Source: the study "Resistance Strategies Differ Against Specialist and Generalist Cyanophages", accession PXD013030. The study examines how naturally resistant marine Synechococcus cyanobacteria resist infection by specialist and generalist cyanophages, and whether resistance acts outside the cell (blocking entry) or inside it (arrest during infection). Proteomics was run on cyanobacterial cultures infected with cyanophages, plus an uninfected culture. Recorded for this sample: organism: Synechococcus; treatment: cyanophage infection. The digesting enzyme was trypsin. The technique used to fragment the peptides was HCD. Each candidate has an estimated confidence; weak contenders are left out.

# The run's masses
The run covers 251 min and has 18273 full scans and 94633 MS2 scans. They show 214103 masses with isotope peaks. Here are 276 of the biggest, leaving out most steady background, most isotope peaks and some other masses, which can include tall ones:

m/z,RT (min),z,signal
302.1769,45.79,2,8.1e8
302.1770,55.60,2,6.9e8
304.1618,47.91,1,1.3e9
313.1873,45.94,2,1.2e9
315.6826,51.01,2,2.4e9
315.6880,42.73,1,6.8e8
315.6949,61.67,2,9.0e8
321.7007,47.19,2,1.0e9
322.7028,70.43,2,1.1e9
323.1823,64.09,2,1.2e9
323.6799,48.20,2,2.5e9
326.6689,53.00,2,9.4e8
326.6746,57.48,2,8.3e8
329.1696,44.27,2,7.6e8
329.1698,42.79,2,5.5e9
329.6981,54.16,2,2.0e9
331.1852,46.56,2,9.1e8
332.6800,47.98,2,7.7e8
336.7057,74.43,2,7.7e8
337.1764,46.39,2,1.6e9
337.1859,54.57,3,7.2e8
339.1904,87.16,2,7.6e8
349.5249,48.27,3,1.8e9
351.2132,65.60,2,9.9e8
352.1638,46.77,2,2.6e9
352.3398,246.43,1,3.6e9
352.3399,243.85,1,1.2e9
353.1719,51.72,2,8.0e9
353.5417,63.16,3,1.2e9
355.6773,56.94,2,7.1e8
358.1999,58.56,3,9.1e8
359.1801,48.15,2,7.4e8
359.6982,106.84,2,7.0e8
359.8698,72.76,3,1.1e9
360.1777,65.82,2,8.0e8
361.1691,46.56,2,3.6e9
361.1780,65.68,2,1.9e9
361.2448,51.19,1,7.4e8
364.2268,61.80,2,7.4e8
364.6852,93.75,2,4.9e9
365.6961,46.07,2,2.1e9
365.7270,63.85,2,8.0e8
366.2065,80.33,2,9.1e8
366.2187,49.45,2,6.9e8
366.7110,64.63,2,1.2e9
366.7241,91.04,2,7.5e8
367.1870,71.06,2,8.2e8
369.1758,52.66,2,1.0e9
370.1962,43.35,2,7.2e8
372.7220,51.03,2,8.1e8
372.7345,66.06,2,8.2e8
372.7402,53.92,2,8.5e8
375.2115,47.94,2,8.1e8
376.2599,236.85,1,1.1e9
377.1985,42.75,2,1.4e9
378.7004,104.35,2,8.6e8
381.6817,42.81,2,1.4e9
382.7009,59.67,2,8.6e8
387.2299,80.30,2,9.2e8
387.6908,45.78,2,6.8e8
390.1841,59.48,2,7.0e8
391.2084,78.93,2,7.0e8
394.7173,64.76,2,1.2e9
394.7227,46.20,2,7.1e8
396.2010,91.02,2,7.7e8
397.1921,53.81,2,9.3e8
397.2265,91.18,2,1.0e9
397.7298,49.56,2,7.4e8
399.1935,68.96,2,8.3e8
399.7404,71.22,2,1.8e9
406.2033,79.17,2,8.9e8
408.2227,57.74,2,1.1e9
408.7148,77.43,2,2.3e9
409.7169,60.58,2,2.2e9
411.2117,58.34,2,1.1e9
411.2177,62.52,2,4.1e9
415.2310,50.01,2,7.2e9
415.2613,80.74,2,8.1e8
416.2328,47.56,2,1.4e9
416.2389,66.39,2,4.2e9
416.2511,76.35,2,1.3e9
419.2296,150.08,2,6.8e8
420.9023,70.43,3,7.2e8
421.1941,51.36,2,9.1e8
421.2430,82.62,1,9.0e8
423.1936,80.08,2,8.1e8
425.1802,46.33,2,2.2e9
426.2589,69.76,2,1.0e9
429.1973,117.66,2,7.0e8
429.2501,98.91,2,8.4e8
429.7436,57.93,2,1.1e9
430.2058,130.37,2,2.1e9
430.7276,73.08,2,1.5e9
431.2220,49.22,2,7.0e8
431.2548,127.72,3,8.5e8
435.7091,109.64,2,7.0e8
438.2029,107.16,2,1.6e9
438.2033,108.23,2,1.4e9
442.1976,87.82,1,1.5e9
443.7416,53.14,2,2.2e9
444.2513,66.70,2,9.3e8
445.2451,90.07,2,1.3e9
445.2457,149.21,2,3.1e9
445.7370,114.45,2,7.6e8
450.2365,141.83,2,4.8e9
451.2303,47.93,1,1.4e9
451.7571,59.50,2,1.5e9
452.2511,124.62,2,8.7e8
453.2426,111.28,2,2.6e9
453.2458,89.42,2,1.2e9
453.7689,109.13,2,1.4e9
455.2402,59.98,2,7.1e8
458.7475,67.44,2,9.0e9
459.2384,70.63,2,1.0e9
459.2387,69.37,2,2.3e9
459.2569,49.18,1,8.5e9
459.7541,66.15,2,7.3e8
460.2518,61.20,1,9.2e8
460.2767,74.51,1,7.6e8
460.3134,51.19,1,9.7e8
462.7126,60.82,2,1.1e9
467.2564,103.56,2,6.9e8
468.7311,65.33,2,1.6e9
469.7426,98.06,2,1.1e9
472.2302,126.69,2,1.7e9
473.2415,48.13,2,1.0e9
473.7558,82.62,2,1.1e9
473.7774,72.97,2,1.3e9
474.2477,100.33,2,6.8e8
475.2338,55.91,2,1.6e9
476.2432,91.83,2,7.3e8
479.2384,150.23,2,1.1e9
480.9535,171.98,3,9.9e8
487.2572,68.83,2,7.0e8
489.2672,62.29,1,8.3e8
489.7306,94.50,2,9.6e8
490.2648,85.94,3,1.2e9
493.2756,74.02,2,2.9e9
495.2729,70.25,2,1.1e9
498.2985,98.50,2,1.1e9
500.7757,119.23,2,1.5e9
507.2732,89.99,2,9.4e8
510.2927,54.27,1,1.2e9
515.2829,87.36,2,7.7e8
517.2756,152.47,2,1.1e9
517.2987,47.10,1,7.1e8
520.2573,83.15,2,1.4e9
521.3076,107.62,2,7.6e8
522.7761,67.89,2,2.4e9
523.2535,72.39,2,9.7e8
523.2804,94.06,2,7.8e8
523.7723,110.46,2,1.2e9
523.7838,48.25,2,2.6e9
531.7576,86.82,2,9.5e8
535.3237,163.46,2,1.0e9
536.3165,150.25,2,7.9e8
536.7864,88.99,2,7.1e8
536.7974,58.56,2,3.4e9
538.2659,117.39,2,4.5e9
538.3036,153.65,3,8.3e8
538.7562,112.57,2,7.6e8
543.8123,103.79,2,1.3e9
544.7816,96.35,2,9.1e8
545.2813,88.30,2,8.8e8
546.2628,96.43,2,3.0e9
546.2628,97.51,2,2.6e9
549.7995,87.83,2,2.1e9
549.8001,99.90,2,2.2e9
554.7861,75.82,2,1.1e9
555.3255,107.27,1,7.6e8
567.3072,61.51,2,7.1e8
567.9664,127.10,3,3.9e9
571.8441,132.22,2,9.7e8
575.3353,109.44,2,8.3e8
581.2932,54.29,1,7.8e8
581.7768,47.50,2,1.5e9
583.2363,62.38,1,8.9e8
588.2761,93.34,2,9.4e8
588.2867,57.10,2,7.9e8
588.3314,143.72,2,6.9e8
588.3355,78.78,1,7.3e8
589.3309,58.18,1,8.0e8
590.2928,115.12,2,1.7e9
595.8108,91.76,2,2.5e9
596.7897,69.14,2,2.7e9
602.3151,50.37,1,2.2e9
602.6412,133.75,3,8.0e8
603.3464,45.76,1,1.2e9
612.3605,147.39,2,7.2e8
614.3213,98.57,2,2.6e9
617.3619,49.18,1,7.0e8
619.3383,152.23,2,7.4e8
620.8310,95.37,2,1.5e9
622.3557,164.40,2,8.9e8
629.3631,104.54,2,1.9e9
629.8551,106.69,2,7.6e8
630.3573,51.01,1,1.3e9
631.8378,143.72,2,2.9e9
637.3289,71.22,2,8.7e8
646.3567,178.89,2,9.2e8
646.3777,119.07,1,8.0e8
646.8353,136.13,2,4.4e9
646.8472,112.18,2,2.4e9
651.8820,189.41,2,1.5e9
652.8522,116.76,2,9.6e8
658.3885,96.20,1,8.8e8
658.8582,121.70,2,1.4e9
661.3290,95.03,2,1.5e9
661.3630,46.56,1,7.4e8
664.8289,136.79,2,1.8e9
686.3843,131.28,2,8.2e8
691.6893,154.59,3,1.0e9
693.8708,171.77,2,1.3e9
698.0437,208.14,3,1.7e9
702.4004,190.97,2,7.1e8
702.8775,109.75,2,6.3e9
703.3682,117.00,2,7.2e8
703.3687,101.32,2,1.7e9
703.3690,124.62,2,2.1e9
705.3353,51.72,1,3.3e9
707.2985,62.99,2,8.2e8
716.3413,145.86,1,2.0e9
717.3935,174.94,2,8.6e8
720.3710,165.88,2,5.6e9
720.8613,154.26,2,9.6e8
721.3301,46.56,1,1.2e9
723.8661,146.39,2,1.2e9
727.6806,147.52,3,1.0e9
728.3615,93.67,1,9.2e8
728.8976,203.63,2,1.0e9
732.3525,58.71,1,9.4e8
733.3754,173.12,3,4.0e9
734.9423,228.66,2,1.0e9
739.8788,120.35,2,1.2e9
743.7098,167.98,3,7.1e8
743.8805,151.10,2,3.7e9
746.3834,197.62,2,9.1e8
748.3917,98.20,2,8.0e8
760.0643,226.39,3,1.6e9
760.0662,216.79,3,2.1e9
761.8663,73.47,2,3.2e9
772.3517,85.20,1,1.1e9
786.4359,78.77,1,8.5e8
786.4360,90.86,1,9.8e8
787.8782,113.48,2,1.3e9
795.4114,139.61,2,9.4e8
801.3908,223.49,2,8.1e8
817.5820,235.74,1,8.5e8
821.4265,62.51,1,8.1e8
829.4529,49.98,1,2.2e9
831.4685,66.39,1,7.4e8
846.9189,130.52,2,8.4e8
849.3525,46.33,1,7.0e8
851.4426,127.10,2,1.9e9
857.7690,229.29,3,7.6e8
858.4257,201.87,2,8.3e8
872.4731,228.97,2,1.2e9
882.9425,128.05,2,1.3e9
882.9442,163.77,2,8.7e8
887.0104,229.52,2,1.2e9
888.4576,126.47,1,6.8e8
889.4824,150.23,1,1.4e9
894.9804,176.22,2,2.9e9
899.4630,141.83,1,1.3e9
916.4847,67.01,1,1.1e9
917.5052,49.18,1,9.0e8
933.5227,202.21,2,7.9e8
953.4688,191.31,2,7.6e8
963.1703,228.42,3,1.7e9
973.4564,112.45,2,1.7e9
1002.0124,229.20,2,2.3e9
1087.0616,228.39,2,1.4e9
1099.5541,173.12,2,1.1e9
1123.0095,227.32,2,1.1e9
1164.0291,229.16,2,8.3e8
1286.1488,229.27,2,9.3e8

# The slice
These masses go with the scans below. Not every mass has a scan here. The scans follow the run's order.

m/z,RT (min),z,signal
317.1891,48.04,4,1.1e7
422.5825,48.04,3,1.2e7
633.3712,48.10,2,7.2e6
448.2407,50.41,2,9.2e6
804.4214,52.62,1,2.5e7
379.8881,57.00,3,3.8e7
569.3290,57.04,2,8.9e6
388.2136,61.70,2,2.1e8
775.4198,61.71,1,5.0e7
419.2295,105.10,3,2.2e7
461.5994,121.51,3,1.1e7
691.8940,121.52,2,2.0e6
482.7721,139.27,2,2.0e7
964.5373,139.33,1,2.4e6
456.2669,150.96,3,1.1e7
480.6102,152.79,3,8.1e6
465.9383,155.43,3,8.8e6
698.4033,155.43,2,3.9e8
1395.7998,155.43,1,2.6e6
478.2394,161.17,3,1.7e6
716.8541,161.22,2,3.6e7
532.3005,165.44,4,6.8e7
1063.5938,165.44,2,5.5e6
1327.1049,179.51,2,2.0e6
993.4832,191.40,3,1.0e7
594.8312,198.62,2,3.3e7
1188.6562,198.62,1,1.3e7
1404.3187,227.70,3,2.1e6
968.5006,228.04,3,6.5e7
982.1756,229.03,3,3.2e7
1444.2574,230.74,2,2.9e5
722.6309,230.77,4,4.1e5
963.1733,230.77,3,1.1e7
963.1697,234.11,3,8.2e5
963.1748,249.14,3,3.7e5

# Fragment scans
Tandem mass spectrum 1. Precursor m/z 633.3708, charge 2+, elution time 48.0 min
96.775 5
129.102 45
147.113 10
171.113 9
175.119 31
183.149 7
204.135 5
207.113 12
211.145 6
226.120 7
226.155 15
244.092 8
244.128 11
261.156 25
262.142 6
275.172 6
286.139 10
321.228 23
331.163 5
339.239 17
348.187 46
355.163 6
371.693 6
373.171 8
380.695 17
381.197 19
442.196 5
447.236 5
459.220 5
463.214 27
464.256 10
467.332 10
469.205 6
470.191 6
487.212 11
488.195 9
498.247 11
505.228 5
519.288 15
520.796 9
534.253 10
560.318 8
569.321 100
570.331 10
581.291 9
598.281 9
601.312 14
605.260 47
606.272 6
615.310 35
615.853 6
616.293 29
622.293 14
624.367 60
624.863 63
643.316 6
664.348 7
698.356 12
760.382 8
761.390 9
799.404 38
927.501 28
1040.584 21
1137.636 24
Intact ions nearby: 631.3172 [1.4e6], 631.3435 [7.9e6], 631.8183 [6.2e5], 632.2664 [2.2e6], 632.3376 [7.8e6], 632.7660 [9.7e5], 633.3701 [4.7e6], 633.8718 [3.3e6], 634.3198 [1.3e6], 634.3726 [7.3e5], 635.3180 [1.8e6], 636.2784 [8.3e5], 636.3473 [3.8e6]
Best match: KPLKTEGHLSR (very strong, 99%)
Peak assignments:
175.12	y1
183.15	int PL-CO
211.15	int PL
226.16	b2
321.23	b3-H2O
339.24	b3
464.26	y8(2+)
467.33	b4
520.80	y9(2+)
560.32	y10-H2O(2+)
569.32	y5
624.37	prec-H2O(2+)
624.86	prec-H2O(2+) 13C
698.36	y6
799.40	y7
927.50	y8
1040.58	y9
1137.64	y10

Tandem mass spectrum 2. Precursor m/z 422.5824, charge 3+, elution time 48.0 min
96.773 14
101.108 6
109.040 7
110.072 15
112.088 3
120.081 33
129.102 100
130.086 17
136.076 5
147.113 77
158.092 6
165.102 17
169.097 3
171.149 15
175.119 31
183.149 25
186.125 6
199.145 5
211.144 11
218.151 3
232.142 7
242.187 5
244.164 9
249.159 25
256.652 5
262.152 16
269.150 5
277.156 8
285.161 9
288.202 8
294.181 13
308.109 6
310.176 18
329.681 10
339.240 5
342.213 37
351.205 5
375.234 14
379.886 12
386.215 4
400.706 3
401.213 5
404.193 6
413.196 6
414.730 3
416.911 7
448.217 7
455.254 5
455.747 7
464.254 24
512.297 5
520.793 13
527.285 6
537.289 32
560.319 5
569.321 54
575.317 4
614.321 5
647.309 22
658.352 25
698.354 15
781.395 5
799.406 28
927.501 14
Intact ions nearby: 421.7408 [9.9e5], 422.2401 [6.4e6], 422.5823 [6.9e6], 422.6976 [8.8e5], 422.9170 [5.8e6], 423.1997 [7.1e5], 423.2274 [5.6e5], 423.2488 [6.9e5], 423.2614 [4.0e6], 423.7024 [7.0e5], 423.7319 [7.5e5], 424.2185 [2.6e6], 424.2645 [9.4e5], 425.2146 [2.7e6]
The same neutral mass as scan 1, in a different charge state and at about the same time. The peaks in common include that scan's b3, y1, y5, y6, y7, y8, y8(2+) and y9(2+).
Best match: KPLKTEGHLSR (very strong, 99%)
Peak assignments:
101.11	a1
110.07	immonium H
112.09	immonium R-NH3
158.09	y1-NH3
175.12	y1
256.65	y4(2+)
262.15	y2
285.16	y5(2+)
339.24	b3
375.23	y3
379.89	y10(3+)
416.91	prec-NH3(3+)
455.25	y8-H2O(2+)
455.75	y8-NH3(2+)
464.25	y8(2+)
512.30	y4
520.79	y9(2+)
560.32	y10-H2O(2+)
569.32	y5
698.35	y6
781.40	y7-H2O
799.41	y7
927.50	y8

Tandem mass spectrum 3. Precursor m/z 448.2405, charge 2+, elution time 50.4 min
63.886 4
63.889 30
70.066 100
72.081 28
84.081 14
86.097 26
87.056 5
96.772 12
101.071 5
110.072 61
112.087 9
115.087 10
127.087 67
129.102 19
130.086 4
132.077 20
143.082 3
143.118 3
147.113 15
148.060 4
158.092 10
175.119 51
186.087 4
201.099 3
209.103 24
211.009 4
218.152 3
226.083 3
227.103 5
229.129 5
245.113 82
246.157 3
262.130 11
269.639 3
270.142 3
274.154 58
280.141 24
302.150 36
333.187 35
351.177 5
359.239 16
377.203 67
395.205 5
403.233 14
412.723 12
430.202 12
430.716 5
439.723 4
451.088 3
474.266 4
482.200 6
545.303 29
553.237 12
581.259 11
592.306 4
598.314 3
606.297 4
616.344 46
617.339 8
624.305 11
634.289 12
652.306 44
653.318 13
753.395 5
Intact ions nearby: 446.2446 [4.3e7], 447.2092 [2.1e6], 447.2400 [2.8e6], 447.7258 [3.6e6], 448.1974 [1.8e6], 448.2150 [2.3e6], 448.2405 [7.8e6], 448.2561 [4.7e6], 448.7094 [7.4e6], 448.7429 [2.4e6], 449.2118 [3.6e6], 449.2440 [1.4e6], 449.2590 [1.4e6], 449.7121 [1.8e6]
Best match: AAHAADIAR (very strong, 99%)
Peak assignments:
86.10	immonium L/I
110.07	immonium H
112.09	immonium R-NH3
115.09	a2
143.08	b2
158.09	y1-NH3
175.12	y1
229.13	y2-NH3
246.16	y2
262.13	b3-H2O
280.14	b3
351.18	b4
359.24	y3
377.20	y7(2+)
412.72	y8(2+)
439.72	prec-NH3(2+)
474.27	y4
545.30	y5
616.34	y6
753.40	y7

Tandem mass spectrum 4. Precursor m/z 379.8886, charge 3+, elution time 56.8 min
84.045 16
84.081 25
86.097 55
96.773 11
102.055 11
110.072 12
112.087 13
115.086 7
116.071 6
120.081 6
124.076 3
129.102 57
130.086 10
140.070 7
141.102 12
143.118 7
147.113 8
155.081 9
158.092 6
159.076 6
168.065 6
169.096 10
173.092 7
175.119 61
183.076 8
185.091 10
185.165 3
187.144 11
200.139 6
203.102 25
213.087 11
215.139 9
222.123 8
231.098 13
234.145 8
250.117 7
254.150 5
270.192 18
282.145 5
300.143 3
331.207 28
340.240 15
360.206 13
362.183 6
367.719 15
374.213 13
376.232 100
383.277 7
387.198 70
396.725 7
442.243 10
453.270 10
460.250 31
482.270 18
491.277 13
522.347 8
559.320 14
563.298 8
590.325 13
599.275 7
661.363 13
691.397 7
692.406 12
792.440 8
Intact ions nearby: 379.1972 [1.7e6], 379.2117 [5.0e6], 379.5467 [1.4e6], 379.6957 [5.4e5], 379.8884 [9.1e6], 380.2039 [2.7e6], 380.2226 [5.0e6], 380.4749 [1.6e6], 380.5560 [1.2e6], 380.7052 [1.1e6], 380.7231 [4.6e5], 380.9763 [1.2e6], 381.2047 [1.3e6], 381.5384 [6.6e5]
Best match: RLIRPDPDR (very strong, 99%)
Peak assignments:
86.10	immonium L/I
112.09	immonium R-NH3
158.09	y1-NH3
175.12	y1
185.09	int PD-CO
213.09	int PD
270.19	b2
300.14	y5(2+)
367.72	b6-NH3(2+)
374.21	prec-NH3(3+)
376.23	b6(2+)
383.28	b3
387.20	y3
482.27	b8(2+)
491.28	y8(2+)
522.35	b4-NH3
599.28	y5

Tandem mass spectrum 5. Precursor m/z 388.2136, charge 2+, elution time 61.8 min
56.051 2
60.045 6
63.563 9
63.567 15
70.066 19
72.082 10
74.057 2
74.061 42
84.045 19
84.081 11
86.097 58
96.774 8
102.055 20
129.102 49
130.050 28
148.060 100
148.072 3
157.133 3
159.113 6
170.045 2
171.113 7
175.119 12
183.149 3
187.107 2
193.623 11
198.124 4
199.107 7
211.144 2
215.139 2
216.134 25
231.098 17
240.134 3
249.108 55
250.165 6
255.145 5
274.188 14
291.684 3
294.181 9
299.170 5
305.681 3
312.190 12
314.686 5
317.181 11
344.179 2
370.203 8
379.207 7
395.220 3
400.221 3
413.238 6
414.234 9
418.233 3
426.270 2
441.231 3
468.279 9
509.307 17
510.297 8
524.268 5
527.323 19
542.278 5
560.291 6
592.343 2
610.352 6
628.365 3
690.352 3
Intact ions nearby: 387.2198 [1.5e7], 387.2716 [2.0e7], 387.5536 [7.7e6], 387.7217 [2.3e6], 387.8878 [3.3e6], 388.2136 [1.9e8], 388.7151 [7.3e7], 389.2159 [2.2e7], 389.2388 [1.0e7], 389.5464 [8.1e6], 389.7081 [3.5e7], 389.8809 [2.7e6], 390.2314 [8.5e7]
Best match: SKTPLTE (strong, 95%)
Peak assignments:
60.05	a1
70.07	immonium P
74.06	immonium T
84.05	immonium E-H2O
84.08	immonium K-NH3
86.10	immonium L/I
102.06	immonium E
130.05	y1-H2O
148.06	y1
183.15	int PL-CO
198.12	b2-H2O
199.11	b2-NH3
211.14	int PL
215.14	int LT
216.13	b2
231.10	y2-H2O
249.11	y2
294.18	int TPL-H2O
299.17	b3-H2O
305.68	b6-H2O(2+)
312.19	int TPL
314.69	b6(2+)
317.18	b3
344.18	y3-H2O
379.21	prec-H2O(2+)
413.24	int TPLT
414.23	b4
441.23	y4-H2O
509.31	b5-H2O
527.32	b5
542.28	y5-H2O
560.29	y5
610.35	b6-H2O
628.37	b6

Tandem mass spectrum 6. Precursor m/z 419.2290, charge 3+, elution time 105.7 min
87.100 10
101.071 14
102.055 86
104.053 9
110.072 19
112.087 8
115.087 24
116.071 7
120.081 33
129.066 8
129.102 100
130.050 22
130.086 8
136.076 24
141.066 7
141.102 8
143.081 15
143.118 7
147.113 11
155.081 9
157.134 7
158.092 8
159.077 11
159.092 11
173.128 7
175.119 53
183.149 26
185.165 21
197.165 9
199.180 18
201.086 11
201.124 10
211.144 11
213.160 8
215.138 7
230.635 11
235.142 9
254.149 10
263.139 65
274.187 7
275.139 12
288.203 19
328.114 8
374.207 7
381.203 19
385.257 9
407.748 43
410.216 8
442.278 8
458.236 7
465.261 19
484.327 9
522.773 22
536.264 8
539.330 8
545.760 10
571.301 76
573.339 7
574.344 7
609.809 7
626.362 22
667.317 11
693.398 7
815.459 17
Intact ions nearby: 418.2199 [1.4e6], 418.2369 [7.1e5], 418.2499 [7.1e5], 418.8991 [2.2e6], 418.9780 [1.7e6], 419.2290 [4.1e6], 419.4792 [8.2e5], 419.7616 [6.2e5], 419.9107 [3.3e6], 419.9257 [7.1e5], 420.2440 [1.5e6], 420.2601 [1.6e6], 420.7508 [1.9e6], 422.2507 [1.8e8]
Best match: unassigned

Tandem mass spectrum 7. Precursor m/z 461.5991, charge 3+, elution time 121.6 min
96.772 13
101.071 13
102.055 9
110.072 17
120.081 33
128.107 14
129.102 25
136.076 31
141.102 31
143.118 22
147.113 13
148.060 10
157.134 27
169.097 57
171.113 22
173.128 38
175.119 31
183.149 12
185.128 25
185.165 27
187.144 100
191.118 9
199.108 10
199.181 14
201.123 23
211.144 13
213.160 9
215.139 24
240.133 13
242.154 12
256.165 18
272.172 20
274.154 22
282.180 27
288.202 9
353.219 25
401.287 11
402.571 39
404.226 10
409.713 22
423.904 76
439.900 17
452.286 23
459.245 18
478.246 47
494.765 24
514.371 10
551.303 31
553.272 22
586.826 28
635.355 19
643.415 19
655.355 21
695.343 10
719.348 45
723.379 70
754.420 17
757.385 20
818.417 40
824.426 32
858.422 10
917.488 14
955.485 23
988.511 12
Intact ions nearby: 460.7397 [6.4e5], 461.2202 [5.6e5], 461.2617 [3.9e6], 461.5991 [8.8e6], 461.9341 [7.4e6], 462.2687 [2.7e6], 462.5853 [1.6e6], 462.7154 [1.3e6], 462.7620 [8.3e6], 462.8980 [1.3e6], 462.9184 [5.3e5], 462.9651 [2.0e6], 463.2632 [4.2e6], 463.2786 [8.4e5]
Best match: IPALAVVGDM(ox)KPR (very strong, 99%)
Peak assignments:
175.12	y1
183.15	a2
211.14	b2
242.15	y4-CH4SO(2+)
256.17	int ALA
272.17	y2
274.15	y4(2+)
282.18	b3
353.22	int PALA
409.71	y7(2+)
423.90	y12(3+)
452.29	int PALAV
459.25	y8(2+)
494.77	y9(2+)
551.30	y10(2+)
586.83	y11(2+)
635.36	y12(2+)
655.36	y6-CH4SO
719.35	y6
754.42	y7-CH4SO
818.42	y7
917.49	y8
988.51	y9

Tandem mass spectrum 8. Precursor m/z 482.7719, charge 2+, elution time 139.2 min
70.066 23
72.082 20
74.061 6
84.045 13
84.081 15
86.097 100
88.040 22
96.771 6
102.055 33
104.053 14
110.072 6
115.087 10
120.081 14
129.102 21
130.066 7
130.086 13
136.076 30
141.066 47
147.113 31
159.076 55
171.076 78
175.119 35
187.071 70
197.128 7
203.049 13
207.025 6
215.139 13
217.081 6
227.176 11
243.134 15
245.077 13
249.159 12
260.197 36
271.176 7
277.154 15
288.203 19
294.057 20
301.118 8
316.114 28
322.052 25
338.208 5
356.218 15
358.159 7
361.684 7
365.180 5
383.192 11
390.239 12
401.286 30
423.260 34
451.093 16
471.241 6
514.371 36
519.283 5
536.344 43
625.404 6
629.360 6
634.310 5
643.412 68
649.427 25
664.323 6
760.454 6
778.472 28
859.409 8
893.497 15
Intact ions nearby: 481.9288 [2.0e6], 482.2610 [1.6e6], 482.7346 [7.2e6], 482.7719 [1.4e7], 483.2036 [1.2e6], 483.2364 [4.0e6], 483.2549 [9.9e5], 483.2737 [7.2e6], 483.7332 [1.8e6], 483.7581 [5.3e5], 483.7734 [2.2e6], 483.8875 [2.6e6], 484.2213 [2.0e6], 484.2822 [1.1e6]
Best match: ADEILYLK (very strong, 99%)
Peak assignments:
84.05	immonium E-H2O
84.08	immonium K-NH3
86.10	immonium L/I
88.04	immonium D
102.06	immonium E
129.10	y1-H2O
130.09	y1-NH3
136.08	immonium Y
147.11	y1
159.08	a2
187.07	b2
260.20	y2
316.11	b3
338.21	int EIL-H2O
356.22	int EIL
358.16	int DEI
390.24	int ILY
423.26	y3
471.24	int DEIL
519.28	int EILY
536.34	y4
649.43	y5
760.45	y6-H2O
778.47	y6
893.50	y7

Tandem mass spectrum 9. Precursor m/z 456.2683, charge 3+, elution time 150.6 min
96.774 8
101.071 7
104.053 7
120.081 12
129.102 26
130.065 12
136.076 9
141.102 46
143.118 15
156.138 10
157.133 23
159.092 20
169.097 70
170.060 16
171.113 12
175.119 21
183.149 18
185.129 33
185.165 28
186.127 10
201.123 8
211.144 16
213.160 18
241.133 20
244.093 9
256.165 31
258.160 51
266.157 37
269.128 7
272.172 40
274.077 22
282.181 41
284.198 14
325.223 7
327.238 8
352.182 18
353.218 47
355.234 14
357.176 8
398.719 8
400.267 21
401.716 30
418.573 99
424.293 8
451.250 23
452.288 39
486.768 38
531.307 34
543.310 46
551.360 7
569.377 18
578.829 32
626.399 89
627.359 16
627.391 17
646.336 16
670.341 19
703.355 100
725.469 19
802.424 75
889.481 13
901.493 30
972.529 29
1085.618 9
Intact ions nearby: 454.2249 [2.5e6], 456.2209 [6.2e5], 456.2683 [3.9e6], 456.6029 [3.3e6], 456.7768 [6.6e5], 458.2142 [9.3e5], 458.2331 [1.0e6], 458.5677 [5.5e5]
Against scan 7, this peptide measures about 15.99 Da lighter. Shared peaks include scan 7's b2, b3, y1 and y2. Moved by the same mass, divided by the ion's charge: scan 7's y4(2+) to 266.16, y6 to 703.36, y7 to 802.42, y7(2+) to 401.72, y8 to 901.49.
Best match: IPALAVVGDMKPR (very strong, 99%)
Peak assignments:
104.05	immonium M
141.10	int PA-CO
143.12	int AV-CO
157.13	int AL-CO
169.10	int PA
171.11	int AV
175.12	y1
183.15	a2
185.13	int AL
211.14	b2
256.17	int ALA
266.16	y4(2+)
272.17	y2
282.18	b3
284.20	int LAV
352.18	y6(2+)
353.22	int PALA
355.23	int ALAV
400.27	y3
401.72	y7(2+)
418.57	y12(3+)
451.25	y8(2+)
452.29	int PALAV
486.77	y9(2+)
531.31	y4
543.31	y10(2+)
578.83	y11(2+)
627.36	y12(2+)
646.34	y5
703.36	y6
802.42	y7
901.49	y8
972.53	y9
1085.62	y10

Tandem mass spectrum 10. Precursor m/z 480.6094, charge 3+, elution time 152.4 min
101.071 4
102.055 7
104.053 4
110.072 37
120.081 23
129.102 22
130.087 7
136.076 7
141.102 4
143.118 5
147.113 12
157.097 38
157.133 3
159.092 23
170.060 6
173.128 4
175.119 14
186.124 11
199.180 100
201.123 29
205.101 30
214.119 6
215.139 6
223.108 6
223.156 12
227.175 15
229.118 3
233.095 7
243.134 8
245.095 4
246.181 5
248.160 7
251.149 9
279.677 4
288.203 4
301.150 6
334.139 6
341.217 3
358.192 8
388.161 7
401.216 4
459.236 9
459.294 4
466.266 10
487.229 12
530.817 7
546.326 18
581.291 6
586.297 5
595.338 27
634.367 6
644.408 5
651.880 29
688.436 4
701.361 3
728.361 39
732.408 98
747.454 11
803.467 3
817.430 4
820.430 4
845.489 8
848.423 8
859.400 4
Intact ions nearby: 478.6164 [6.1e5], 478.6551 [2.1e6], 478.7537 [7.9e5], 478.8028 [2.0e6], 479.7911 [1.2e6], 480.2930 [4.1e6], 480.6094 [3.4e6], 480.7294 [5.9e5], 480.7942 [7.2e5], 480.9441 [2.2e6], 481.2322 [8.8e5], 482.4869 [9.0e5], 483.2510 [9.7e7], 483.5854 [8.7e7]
Best match: HLELIFEINRR (very strong, 98%)
Peak assignments:
102.06	immonium E
110.07	immonium H
120.08	immonium F
175.12	y1
223.16	a2
251.15	b2
279.68	y4(2+)
530.82	y8(2+)
595.34	y9(2+)
651.88	y10(2+)
817.43	y6-NH3

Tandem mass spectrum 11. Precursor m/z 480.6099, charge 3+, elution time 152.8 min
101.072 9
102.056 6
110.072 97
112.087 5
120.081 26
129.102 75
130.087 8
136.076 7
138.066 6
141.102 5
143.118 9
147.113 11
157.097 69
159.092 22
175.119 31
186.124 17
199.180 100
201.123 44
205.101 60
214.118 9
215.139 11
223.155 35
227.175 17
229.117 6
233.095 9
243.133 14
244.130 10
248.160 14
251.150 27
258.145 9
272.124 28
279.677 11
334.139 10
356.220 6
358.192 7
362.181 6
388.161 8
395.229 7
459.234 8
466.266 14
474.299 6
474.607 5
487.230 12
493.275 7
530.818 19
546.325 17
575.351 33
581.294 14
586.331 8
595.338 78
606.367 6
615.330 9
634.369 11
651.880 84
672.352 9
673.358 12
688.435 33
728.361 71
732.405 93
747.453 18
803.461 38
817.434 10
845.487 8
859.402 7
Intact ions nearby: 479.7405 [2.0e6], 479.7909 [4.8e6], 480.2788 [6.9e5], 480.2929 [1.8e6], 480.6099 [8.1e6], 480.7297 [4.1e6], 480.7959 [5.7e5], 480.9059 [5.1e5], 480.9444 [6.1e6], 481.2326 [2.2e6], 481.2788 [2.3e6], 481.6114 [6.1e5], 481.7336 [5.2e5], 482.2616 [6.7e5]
The same precursor as scan 10 and at about the same time. Shared peaks include that scan's b2, y1, y4(2+), y8(2+), y9(2+) and y10(2+).
Best match: HLELIFEINRR (very strong, 99%)
Peak assignments:
102.06	immonium E
110.07	immonium H
112.09	immonium R-NH3
120.08	immonium F
175.12	y1
223.16	a2
251.15	b2
279.68	y4(2+)
356.22	int LEL
362.18	b3-H2O
474.61	prec-H2O(3+)
493.28	b4
530.82	y8(2+)
586.33	y9-H2O(2+)
595.34	y9(2+)
606.37	b5
651.88	y10(2+)
817.43	y6-NH3

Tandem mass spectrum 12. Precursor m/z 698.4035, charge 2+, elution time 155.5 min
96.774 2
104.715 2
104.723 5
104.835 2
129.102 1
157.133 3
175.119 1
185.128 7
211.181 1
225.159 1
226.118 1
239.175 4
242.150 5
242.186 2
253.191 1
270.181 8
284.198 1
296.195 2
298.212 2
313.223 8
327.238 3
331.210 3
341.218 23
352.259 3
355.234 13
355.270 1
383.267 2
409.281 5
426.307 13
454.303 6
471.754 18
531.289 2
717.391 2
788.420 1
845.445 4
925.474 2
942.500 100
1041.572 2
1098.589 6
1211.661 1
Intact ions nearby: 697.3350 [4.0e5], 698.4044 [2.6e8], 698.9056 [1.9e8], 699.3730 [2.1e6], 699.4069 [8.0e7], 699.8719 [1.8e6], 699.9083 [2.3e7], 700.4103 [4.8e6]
Best match: LALGVPGASVAEGVR (very strong, 99%)
Peak assignments:
157.13	a2
175.12	y1
185.13	b2
226.12	int PGA
242.15	int ALG
270.18	int LGV
298.21	b3
327.24	a4
331.21	y3
341.22	int ALGV
355.23	b4
426.31	a5
454.30	b5
471.75	y10(2+)
531.29	y5
717.39	y7
788.42	y8
845.45	y9
925.47	y10-NH3
942.50	y10
1041.57	y11
1098.59	y12

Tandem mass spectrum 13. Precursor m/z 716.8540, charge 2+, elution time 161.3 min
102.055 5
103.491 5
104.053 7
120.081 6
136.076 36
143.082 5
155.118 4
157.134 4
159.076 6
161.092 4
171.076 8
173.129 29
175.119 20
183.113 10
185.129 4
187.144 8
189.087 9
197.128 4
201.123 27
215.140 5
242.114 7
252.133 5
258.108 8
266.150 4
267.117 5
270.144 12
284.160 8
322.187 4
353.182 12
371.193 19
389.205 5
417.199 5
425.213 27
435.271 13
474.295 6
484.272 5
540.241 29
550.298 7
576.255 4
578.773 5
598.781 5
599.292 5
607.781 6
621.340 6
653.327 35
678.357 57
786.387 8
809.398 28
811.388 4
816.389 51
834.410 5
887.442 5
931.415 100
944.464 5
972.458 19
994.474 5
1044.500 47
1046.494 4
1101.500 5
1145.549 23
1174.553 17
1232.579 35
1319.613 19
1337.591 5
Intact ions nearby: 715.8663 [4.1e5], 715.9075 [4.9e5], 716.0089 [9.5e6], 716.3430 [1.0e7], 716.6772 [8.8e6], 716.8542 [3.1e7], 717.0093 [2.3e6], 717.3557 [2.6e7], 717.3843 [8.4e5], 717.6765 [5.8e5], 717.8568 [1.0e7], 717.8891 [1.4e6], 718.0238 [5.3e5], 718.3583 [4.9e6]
Best match: LSSTLDYIDSYR (very strong, 99%)
Peak assignments:
136.08	immonium Y
161.09	int ST-CO
171.08	int ST-H2O
173.13	a2
175.12	y1
183.11	b2-H2O
187.14	int TL-CO
189.09	int ST
197.13	int TL-H2O
201.12	b2
215.14	int TL
270.14	b3-H2O
371.19	b4-H2O
389.21	b4
417.20	int STLD
425.21	y3
484.27	b5-H2O
540.24	y4
653.33	y5
816.39	y6
931.42	y7
1044.50	y8
1145.55	y9
1232.58	y10
1319.61	y11

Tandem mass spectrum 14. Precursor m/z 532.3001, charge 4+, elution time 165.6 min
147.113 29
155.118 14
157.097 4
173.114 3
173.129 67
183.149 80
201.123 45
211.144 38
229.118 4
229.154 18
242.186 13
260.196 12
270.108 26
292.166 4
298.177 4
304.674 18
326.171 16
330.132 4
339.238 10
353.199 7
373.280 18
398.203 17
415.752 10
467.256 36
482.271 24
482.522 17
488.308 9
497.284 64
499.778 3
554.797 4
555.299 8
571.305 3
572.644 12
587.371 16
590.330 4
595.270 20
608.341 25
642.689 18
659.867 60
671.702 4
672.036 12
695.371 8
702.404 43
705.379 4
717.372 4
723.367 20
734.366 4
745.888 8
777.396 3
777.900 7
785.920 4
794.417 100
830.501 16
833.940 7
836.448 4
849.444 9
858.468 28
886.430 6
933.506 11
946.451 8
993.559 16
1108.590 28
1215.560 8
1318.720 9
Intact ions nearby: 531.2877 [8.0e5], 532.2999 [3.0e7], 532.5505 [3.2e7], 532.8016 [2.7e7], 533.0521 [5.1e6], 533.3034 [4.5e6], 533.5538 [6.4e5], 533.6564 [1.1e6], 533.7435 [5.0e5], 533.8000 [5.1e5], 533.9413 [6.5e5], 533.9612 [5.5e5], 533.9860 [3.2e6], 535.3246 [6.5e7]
Best match: LSPIKPGDPIDYKDVDLLK (very strong, 99%)
Peak assignments:
147.11	y1
173.13	a2
183.15	int PI-CO
201.12	b2
211.14	int PI
229.12	int ID
242.19	y2-H2O
260.20	y2
270.11	int PGD
292.17	int YK
298.18	b3
326.17	int DPI
330.13	int DVD
339.24	int PIK
373.28	y3
398.20	int KPGD
415.75	y7(2+)
482.27	y17(4+)
482.52	y17(4+) 13C
488.31	y4
497.28	y8(2+)
554.80	y9(2+)
572.64	y15(3+)
587.37	y5
595.27	int PGDPID
608.34	int PIKPGD
642.69	y17(3+)
659.87	y11(2+)
671.70	y18(3+)
702.40	y6
717.37	y12(2+)
745.89	y13(2+)
794.42	y14(2+)
830.50	y7
858.47	y15(2+)
993.56	y8
1108.59	y9
1318.72	y11

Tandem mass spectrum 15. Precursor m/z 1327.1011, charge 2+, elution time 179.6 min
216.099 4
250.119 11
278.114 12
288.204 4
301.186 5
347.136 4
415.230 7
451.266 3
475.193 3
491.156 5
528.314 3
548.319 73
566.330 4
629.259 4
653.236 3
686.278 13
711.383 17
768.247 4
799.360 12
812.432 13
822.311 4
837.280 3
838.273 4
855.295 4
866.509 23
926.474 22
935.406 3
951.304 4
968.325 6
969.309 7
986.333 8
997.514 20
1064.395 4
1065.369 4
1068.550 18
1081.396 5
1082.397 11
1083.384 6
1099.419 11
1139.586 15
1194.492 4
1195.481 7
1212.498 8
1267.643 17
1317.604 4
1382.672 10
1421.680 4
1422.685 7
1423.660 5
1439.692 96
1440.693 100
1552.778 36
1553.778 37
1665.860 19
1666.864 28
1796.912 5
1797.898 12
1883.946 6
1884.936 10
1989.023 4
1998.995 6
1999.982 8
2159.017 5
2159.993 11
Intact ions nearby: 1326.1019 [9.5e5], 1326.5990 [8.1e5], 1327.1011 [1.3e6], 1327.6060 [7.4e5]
Best match: NYSQC(cam)DSMLIGDQAAANTYPYIR via the M+2 peak (very strong, 99%)
Peak assignments:
216.10	int SQ
250.12	a2
278.11	b2
288.20	y2
347.14	b3-H2O
451.27	y3
475.19	b4-H2O
491.16	int SQC(cam)D
548.32	y4
653.24	b5
711.38	y5
812.43	y6
837.28	b7-H2O
838.27	b7-NH3
855.30	b7
926.47	y7
968.33	b8-H2O
969.31	b8-NH3
986.33	b8
997.51	y8
1068.55	y9
1082.40	b9-NH3
1099.42	b9
1139.59	y10
1194.49	b10-H2O
1195.48	b10-NH3
1212.50	b10
1267.64	y11
1382.67	y12
1421.68	y13-H2O
1422.69	y13-H2O 13C
1439.69	y13
1440.69	y13 13C
1552.78	y14
1553.78	y14 13C
1665.86	y15
1666.86	y15 13C
1796.91	y16
1883.95	y17
1884.94	y17 13C

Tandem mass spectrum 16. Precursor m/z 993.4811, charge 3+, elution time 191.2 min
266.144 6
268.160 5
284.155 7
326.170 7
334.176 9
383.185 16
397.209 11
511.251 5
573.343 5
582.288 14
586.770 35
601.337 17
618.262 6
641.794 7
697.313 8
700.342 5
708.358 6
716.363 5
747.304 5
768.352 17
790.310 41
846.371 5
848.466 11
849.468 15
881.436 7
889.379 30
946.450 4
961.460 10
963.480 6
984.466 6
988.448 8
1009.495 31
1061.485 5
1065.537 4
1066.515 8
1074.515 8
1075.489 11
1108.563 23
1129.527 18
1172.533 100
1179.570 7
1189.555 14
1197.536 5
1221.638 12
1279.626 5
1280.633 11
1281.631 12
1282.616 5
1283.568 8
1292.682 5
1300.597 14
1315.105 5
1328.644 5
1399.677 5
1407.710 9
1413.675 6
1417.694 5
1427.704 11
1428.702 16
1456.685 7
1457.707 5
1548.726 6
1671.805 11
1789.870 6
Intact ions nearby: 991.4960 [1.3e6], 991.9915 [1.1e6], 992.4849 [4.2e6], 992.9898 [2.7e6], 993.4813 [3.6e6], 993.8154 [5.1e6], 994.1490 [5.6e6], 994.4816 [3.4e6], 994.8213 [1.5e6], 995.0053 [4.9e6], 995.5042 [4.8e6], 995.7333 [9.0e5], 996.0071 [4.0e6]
Best match: unidentified

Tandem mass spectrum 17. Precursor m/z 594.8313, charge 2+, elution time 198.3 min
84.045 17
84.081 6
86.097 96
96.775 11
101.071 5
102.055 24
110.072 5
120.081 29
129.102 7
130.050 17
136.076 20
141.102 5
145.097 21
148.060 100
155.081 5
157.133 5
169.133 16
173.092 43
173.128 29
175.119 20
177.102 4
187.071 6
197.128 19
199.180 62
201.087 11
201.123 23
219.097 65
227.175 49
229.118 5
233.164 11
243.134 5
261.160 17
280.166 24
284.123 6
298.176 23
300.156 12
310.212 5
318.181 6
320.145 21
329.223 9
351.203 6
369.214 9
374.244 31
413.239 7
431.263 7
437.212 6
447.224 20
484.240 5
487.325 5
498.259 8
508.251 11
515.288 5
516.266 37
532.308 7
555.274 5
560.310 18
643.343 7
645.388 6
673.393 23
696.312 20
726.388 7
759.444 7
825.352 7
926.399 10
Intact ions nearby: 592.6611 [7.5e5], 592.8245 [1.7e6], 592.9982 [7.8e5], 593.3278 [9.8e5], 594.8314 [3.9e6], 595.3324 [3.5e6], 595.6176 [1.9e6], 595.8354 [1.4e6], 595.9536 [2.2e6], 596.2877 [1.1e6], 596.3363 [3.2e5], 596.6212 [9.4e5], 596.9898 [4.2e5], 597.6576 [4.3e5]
Best match: IIFLGEPVTAE (very strong, 99%)
Peak assignments:
84.05	immonium E-H2O
86.10	immonium L/I
102.06	immonium E
120.08	immonium F
130.05	y1-H2O
145.10	int TA-CO
148.06	y1
155.08	int TA-H2O
169.13	int PV-CO
173.09	int TA
173.13	int VT-CO
187.07	int GE
197.13	int PV
199.18	a2
201.09	y2-H2O
201.12	int VT
219.10	y2
227.18	b2
233.16	int IF-CO
261.16	int IF
280.17	int PVT-H2O
284.12	int GEP
298.18	int PVT
300.16	int LGE
318.18	int FLG
320.15	y3
369.21	int PVTA
374.24	b3
431.26	int IFLG
447.22	int FLGE
487.33	b4
498.26	y5-H2O
516.27	y5
673.39	b6

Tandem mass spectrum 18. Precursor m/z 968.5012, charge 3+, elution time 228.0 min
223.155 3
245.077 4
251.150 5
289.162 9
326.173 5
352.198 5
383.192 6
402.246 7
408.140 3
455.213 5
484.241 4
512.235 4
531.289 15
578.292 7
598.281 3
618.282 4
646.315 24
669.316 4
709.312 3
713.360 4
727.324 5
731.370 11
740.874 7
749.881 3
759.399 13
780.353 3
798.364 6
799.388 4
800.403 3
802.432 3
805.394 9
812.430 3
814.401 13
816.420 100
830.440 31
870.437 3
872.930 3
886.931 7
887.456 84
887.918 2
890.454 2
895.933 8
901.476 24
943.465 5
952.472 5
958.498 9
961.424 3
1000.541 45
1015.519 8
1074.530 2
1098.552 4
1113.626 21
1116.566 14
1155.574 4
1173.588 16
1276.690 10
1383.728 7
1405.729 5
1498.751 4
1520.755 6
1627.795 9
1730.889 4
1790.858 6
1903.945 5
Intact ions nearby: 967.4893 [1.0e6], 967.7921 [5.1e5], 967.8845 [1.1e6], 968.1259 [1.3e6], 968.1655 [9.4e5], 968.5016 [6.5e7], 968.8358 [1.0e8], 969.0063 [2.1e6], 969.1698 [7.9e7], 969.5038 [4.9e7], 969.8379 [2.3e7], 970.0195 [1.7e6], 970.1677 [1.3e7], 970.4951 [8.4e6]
Best match: no peptide assigned

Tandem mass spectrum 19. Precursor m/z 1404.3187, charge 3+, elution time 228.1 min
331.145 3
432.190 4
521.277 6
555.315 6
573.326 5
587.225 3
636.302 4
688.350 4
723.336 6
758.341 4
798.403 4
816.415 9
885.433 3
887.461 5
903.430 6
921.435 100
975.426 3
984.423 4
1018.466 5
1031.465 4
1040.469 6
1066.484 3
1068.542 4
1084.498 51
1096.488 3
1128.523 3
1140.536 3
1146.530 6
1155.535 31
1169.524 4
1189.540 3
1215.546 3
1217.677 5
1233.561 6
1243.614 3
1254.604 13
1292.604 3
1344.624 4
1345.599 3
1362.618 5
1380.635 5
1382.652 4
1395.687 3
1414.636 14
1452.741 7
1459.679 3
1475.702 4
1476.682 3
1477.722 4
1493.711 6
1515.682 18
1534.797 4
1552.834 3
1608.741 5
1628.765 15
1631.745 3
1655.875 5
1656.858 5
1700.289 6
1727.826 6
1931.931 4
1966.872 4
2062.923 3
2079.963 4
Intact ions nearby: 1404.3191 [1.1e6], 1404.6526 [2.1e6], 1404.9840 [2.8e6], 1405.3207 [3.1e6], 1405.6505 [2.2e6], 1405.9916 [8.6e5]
Best match: no reliable match

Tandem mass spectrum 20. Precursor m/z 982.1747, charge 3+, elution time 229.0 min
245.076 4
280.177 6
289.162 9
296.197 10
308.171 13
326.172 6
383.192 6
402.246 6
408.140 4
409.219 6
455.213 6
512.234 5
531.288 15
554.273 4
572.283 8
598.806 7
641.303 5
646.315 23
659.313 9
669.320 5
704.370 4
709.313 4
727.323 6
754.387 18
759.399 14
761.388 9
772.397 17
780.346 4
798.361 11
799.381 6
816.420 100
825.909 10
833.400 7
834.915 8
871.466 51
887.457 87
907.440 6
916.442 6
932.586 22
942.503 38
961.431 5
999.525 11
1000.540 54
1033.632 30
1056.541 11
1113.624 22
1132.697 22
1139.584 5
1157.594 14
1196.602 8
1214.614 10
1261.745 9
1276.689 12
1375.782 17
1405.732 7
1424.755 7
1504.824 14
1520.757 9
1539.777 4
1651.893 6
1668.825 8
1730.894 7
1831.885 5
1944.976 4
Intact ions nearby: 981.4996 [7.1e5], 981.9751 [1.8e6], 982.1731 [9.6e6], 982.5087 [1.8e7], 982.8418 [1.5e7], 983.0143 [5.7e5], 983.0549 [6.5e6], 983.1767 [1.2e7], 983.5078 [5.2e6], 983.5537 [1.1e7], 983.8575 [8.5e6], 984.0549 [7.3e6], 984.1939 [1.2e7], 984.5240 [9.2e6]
Best match: (cam)-HITYSLVAGGTGPLDEYLIAGLDEINR (weak, 55%) / H(cam)ITYSLVAGGTGPLDEYLIAGLDEINR (very weak, 5%)
Too few site-determining ions to place the modification firmly.
Peak assignments for the first candidate:
245.08	int DE
280.18	a2
289.16	y2
308.17	b2
326.17	int PLD
383.19	int GPLD
402.25	y3
408.14	int DEY
409.22	b3
455.21	int PLDE
531.29	y4
554.27	b4-H2O
572.28	b4
598.81	b12-H2O(2+)
641.30	b5-H2O
646.32	y5
659.31	b5
754.39	b6-H2O
759.40	y6
761.39	b15-H2O(2+)
772.40	b6
816.42	y7
825.91	b16-H2O(2+)
834.92	b16(2+)
871.47	b7
887.46	y8
907.44	b17-H2O(2+)
916.44	b17(2+)
942.50	b8
999.53	b9
1000.54	y9
1056.54	b10
1113.62	y10
1139.58	b11-H2O
1157.59	b11
1196.60	b12-H2O
1214.61	b12
1276.69	y11
1405.73	y12
1424.76	b14
1520.76	y13
1539.78	b15
1668.83	b16
1730.89	y15
1831.89	b17
1944.98	b18

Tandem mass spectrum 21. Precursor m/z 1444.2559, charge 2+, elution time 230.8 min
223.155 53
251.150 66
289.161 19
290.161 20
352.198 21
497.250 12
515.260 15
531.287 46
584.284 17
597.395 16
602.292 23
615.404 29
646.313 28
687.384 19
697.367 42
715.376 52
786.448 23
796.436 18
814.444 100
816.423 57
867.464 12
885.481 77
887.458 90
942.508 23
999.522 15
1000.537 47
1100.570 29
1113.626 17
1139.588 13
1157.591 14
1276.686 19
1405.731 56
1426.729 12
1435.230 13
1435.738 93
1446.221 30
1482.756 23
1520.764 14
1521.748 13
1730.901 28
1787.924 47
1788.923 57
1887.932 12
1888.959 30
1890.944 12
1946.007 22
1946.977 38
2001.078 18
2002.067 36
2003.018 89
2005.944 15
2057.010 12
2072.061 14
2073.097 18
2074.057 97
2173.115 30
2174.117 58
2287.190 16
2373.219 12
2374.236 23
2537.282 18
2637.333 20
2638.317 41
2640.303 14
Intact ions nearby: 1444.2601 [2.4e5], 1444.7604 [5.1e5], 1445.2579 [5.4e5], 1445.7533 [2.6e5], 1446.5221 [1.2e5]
Best match: HITYSLVAGGTGPLDEYLIAGLDEINR (very strong, 99%)
Peak assignments:
223.16	a2
251.15	b2
289.16	y2
352.20	b3
497.25	b4-H2O
515.26	b4
531.29	y4
584.28	b5-H2O
602.29	b5
646.31	y5
687.38	a6
697.37	b6-H2O
715.38	b6
786.45	a7
796.44	b7-H2O
814.44	b7
816.42	y7
867.46	b8-H2O
885.48	b8
887.46	y8
942.51	b9
999.52	b10
1000.54	y9
1100.57	b11
1113.63	y10
1139.59	b12-H2O
1157.59	b12
1276.69	y11
1405.73	y12
1435.23	prec-H2O(2+)
1435.74	prec-NH3(2+)
1482.76	b15
1520.76	y13
1730.90	y15
1787.92	y16
1788.92	y16 13C
1887.93	b18
1888.96	y17
2003.02	y19
2057.01	y20-NH3
2072.06	b20
2074.06	y20
2173.12	y21
2174.12	y21 13C
2373.22	y23
2374.24	y23 13C
2637.33	y25
2638.32	y25 13C

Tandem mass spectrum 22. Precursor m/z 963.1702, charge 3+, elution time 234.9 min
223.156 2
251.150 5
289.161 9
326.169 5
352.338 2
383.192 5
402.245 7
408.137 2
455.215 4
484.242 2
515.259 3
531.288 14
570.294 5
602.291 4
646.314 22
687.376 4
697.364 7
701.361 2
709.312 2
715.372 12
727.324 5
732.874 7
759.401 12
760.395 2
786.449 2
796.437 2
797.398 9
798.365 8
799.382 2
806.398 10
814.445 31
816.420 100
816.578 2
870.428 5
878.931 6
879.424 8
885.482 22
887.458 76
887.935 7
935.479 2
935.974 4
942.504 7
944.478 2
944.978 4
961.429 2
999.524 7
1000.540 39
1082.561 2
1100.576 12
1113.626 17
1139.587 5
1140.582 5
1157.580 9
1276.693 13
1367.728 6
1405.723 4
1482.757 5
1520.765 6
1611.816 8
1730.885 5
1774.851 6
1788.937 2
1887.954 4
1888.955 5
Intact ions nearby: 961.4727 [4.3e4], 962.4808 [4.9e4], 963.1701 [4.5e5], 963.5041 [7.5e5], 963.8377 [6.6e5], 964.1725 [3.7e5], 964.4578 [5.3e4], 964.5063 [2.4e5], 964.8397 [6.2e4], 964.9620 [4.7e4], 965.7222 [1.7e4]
Same neutral mass as scan 21, in a different charge state, but 4 min later. The peaks in common include that scan's y8, y9, y10, y11, y12, y13, y15 and y17.
Best match: HITYSLVAGGTGPLDEYLIAGLDEINR (very strong, 99%)
Peak assignments:
223.16	a2
251.15	b2
289.16	y2
326.17	int PLD
383.19	int GPLD
402.25	y3
408.14	int DEY
455.22	int PLDE
515.26	b4
531.29	y4
570.29	b12-H2O(2+)
602.29	b5
646.31	y5
697.36	b6-H2O
715.37	b6
732.87	b15-H2O(2+)
759.40	y6
786.45	a7
796.44	b7-H2O
797.40	b16-H2O(2+)
806.40	b16(2+)
814.45	b7
816.42	y7
870.43	y8-NH3
878.93	b17-H2O(2+)
885.48	b8
887.46	y8
887.94	b17(2+)
935.48	b18-H2O(2+)
935.97	y17-H2O(2+)
942.50	b9
944.48	b18(2+)
944.98	y17(2+)
999.52	b10
1000.54	y9
1082.56	b11-H2O
1100.58	b11
1113.63	y10
1139.59	b12-H2O
1140.58	b12-H2O 13C
1157.58	b12
1276.69	y11
1367.73	b14
1405.72	y12
1482.76	b15
1520.77	y13
1611.82	b16
1730.89	y15
1774.85	b17
1887.95	b18
1888.96	y17

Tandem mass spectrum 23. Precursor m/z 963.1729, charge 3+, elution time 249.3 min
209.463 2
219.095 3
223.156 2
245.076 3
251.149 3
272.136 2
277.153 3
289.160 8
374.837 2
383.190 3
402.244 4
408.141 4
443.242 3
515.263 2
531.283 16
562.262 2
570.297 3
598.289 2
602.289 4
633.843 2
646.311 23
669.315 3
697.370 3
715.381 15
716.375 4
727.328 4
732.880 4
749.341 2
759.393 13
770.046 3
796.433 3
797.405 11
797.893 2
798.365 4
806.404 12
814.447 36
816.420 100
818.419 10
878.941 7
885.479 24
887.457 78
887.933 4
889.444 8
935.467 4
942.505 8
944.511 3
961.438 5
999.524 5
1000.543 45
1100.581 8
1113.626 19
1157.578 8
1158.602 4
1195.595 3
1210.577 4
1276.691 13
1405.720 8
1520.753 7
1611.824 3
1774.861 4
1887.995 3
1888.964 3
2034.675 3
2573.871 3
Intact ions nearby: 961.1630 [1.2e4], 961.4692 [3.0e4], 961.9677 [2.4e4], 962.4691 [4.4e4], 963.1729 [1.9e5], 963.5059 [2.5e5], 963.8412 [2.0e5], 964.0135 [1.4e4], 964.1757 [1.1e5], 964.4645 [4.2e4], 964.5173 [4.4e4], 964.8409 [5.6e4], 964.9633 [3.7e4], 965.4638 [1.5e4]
Same neutral mass as scan 21, in a different charge state, but 18 min later. Shared peaks include that scan's y7, y8, y9, y10, y11, y12, y13 and y17.
Best match: HITYSLVAGGTGPLDEYLIAGLDEINR (very strong, 99%)
Peak assignments:
223.16	a2
245.08	int DE
251.15	b2
272.14	y2-NH3
277.15	int YL
289.16	y2
383.19	int GPLD
402.24	y3
408.14	int DEY
443.24	b8(2+)
515.26	b4
531.28	y4
570.30	b12-H2O(2+)
602.29	b5
646.31	y5
697.37	b6-H2O
715.38	b6
732.88	b15-H2O(2+)
759.39	y6
796.43	b7-H2O
797.41	b16-H2O(2+)
806.40	b16(2+)
814.45	b7
816.42	y7
878.94	b17-H2O(2+)
885.48	b8
887.46	y8
887.93	b17(2+)
935.47	b18-H2O(2+)
942.51	b9
999.52	b10
1000.54	y9
1100.58	b11
1113.63	y10
1157.58	b12
1276.69	y11
1405.72	y12
1520.75	y13
1611.82	b16
1774.86	b17
1888.96	y17

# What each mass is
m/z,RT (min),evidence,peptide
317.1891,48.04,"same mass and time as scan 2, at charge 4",KPLKTEGHLSR
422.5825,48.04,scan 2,KPLKTEGHLSR
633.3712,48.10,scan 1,KPLKTEGHLSR
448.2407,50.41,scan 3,AAHAADIAR
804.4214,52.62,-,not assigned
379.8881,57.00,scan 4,RLIRPDPDR
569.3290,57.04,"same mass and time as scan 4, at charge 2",RLIRPDPDR
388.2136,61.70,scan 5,SKTPLTE
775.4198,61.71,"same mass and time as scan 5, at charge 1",SKTPLTE
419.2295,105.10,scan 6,not assigned
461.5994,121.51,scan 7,IPALAVVGDM(ox)KPR
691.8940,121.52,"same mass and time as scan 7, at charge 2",IPALAVVGDM(ox)KPR
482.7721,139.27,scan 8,ADEILYLK
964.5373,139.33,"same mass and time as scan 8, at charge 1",ADEILYLK
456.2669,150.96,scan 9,IPALAVVGDMKPR
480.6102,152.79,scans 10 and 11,HLELIFEINRR
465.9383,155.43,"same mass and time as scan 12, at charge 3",LALGVPGASVAEGVR
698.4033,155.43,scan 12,LALGVPGASVAEGVR
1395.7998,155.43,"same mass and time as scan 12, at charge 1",LALGVPGASVAEGVR
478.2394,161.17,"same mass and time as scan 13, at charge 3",LSSTLDYIDSYR
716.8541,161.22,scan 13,LSSTLDYIDSYR
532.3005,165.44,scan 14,LSPIKPGDPIDYKDVDLLK
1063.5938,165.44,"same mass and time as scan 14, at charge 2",LSPIKPGDPIDYKDVDLLK
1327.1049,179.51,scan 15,NYSQC(cam)DSMLIGDQAAANTYPYIR via the M+2 peak
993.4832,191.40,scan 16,not assigned
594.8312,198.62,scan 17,IIFLGEPVTAE
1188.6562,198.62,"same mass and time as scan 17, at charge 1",IIFLGEPVTAE
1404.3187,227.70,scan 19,not assigned
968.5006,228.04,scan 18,not assigned
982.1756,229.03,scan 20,(cam)-HITYSLVAGGTGPLDEYLIAGLDEINR (uncertain)
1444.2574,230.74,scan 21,HITYSLVAGGTGPLDEYLIAGLDEINR
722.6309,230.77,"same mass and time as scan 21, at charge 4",HITYSLVAGGTGPLDEYLIAGLDEINR
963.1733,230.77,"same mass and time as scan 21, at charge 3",HITYSLVAGGTGPLDEYLIAGLDEINR
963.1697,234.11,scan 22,HITYSLVAGGTGPLDEYLIAGLDEINR
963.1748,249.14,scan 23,HITYSLVAGGTGPLDEYLIAGLDEINR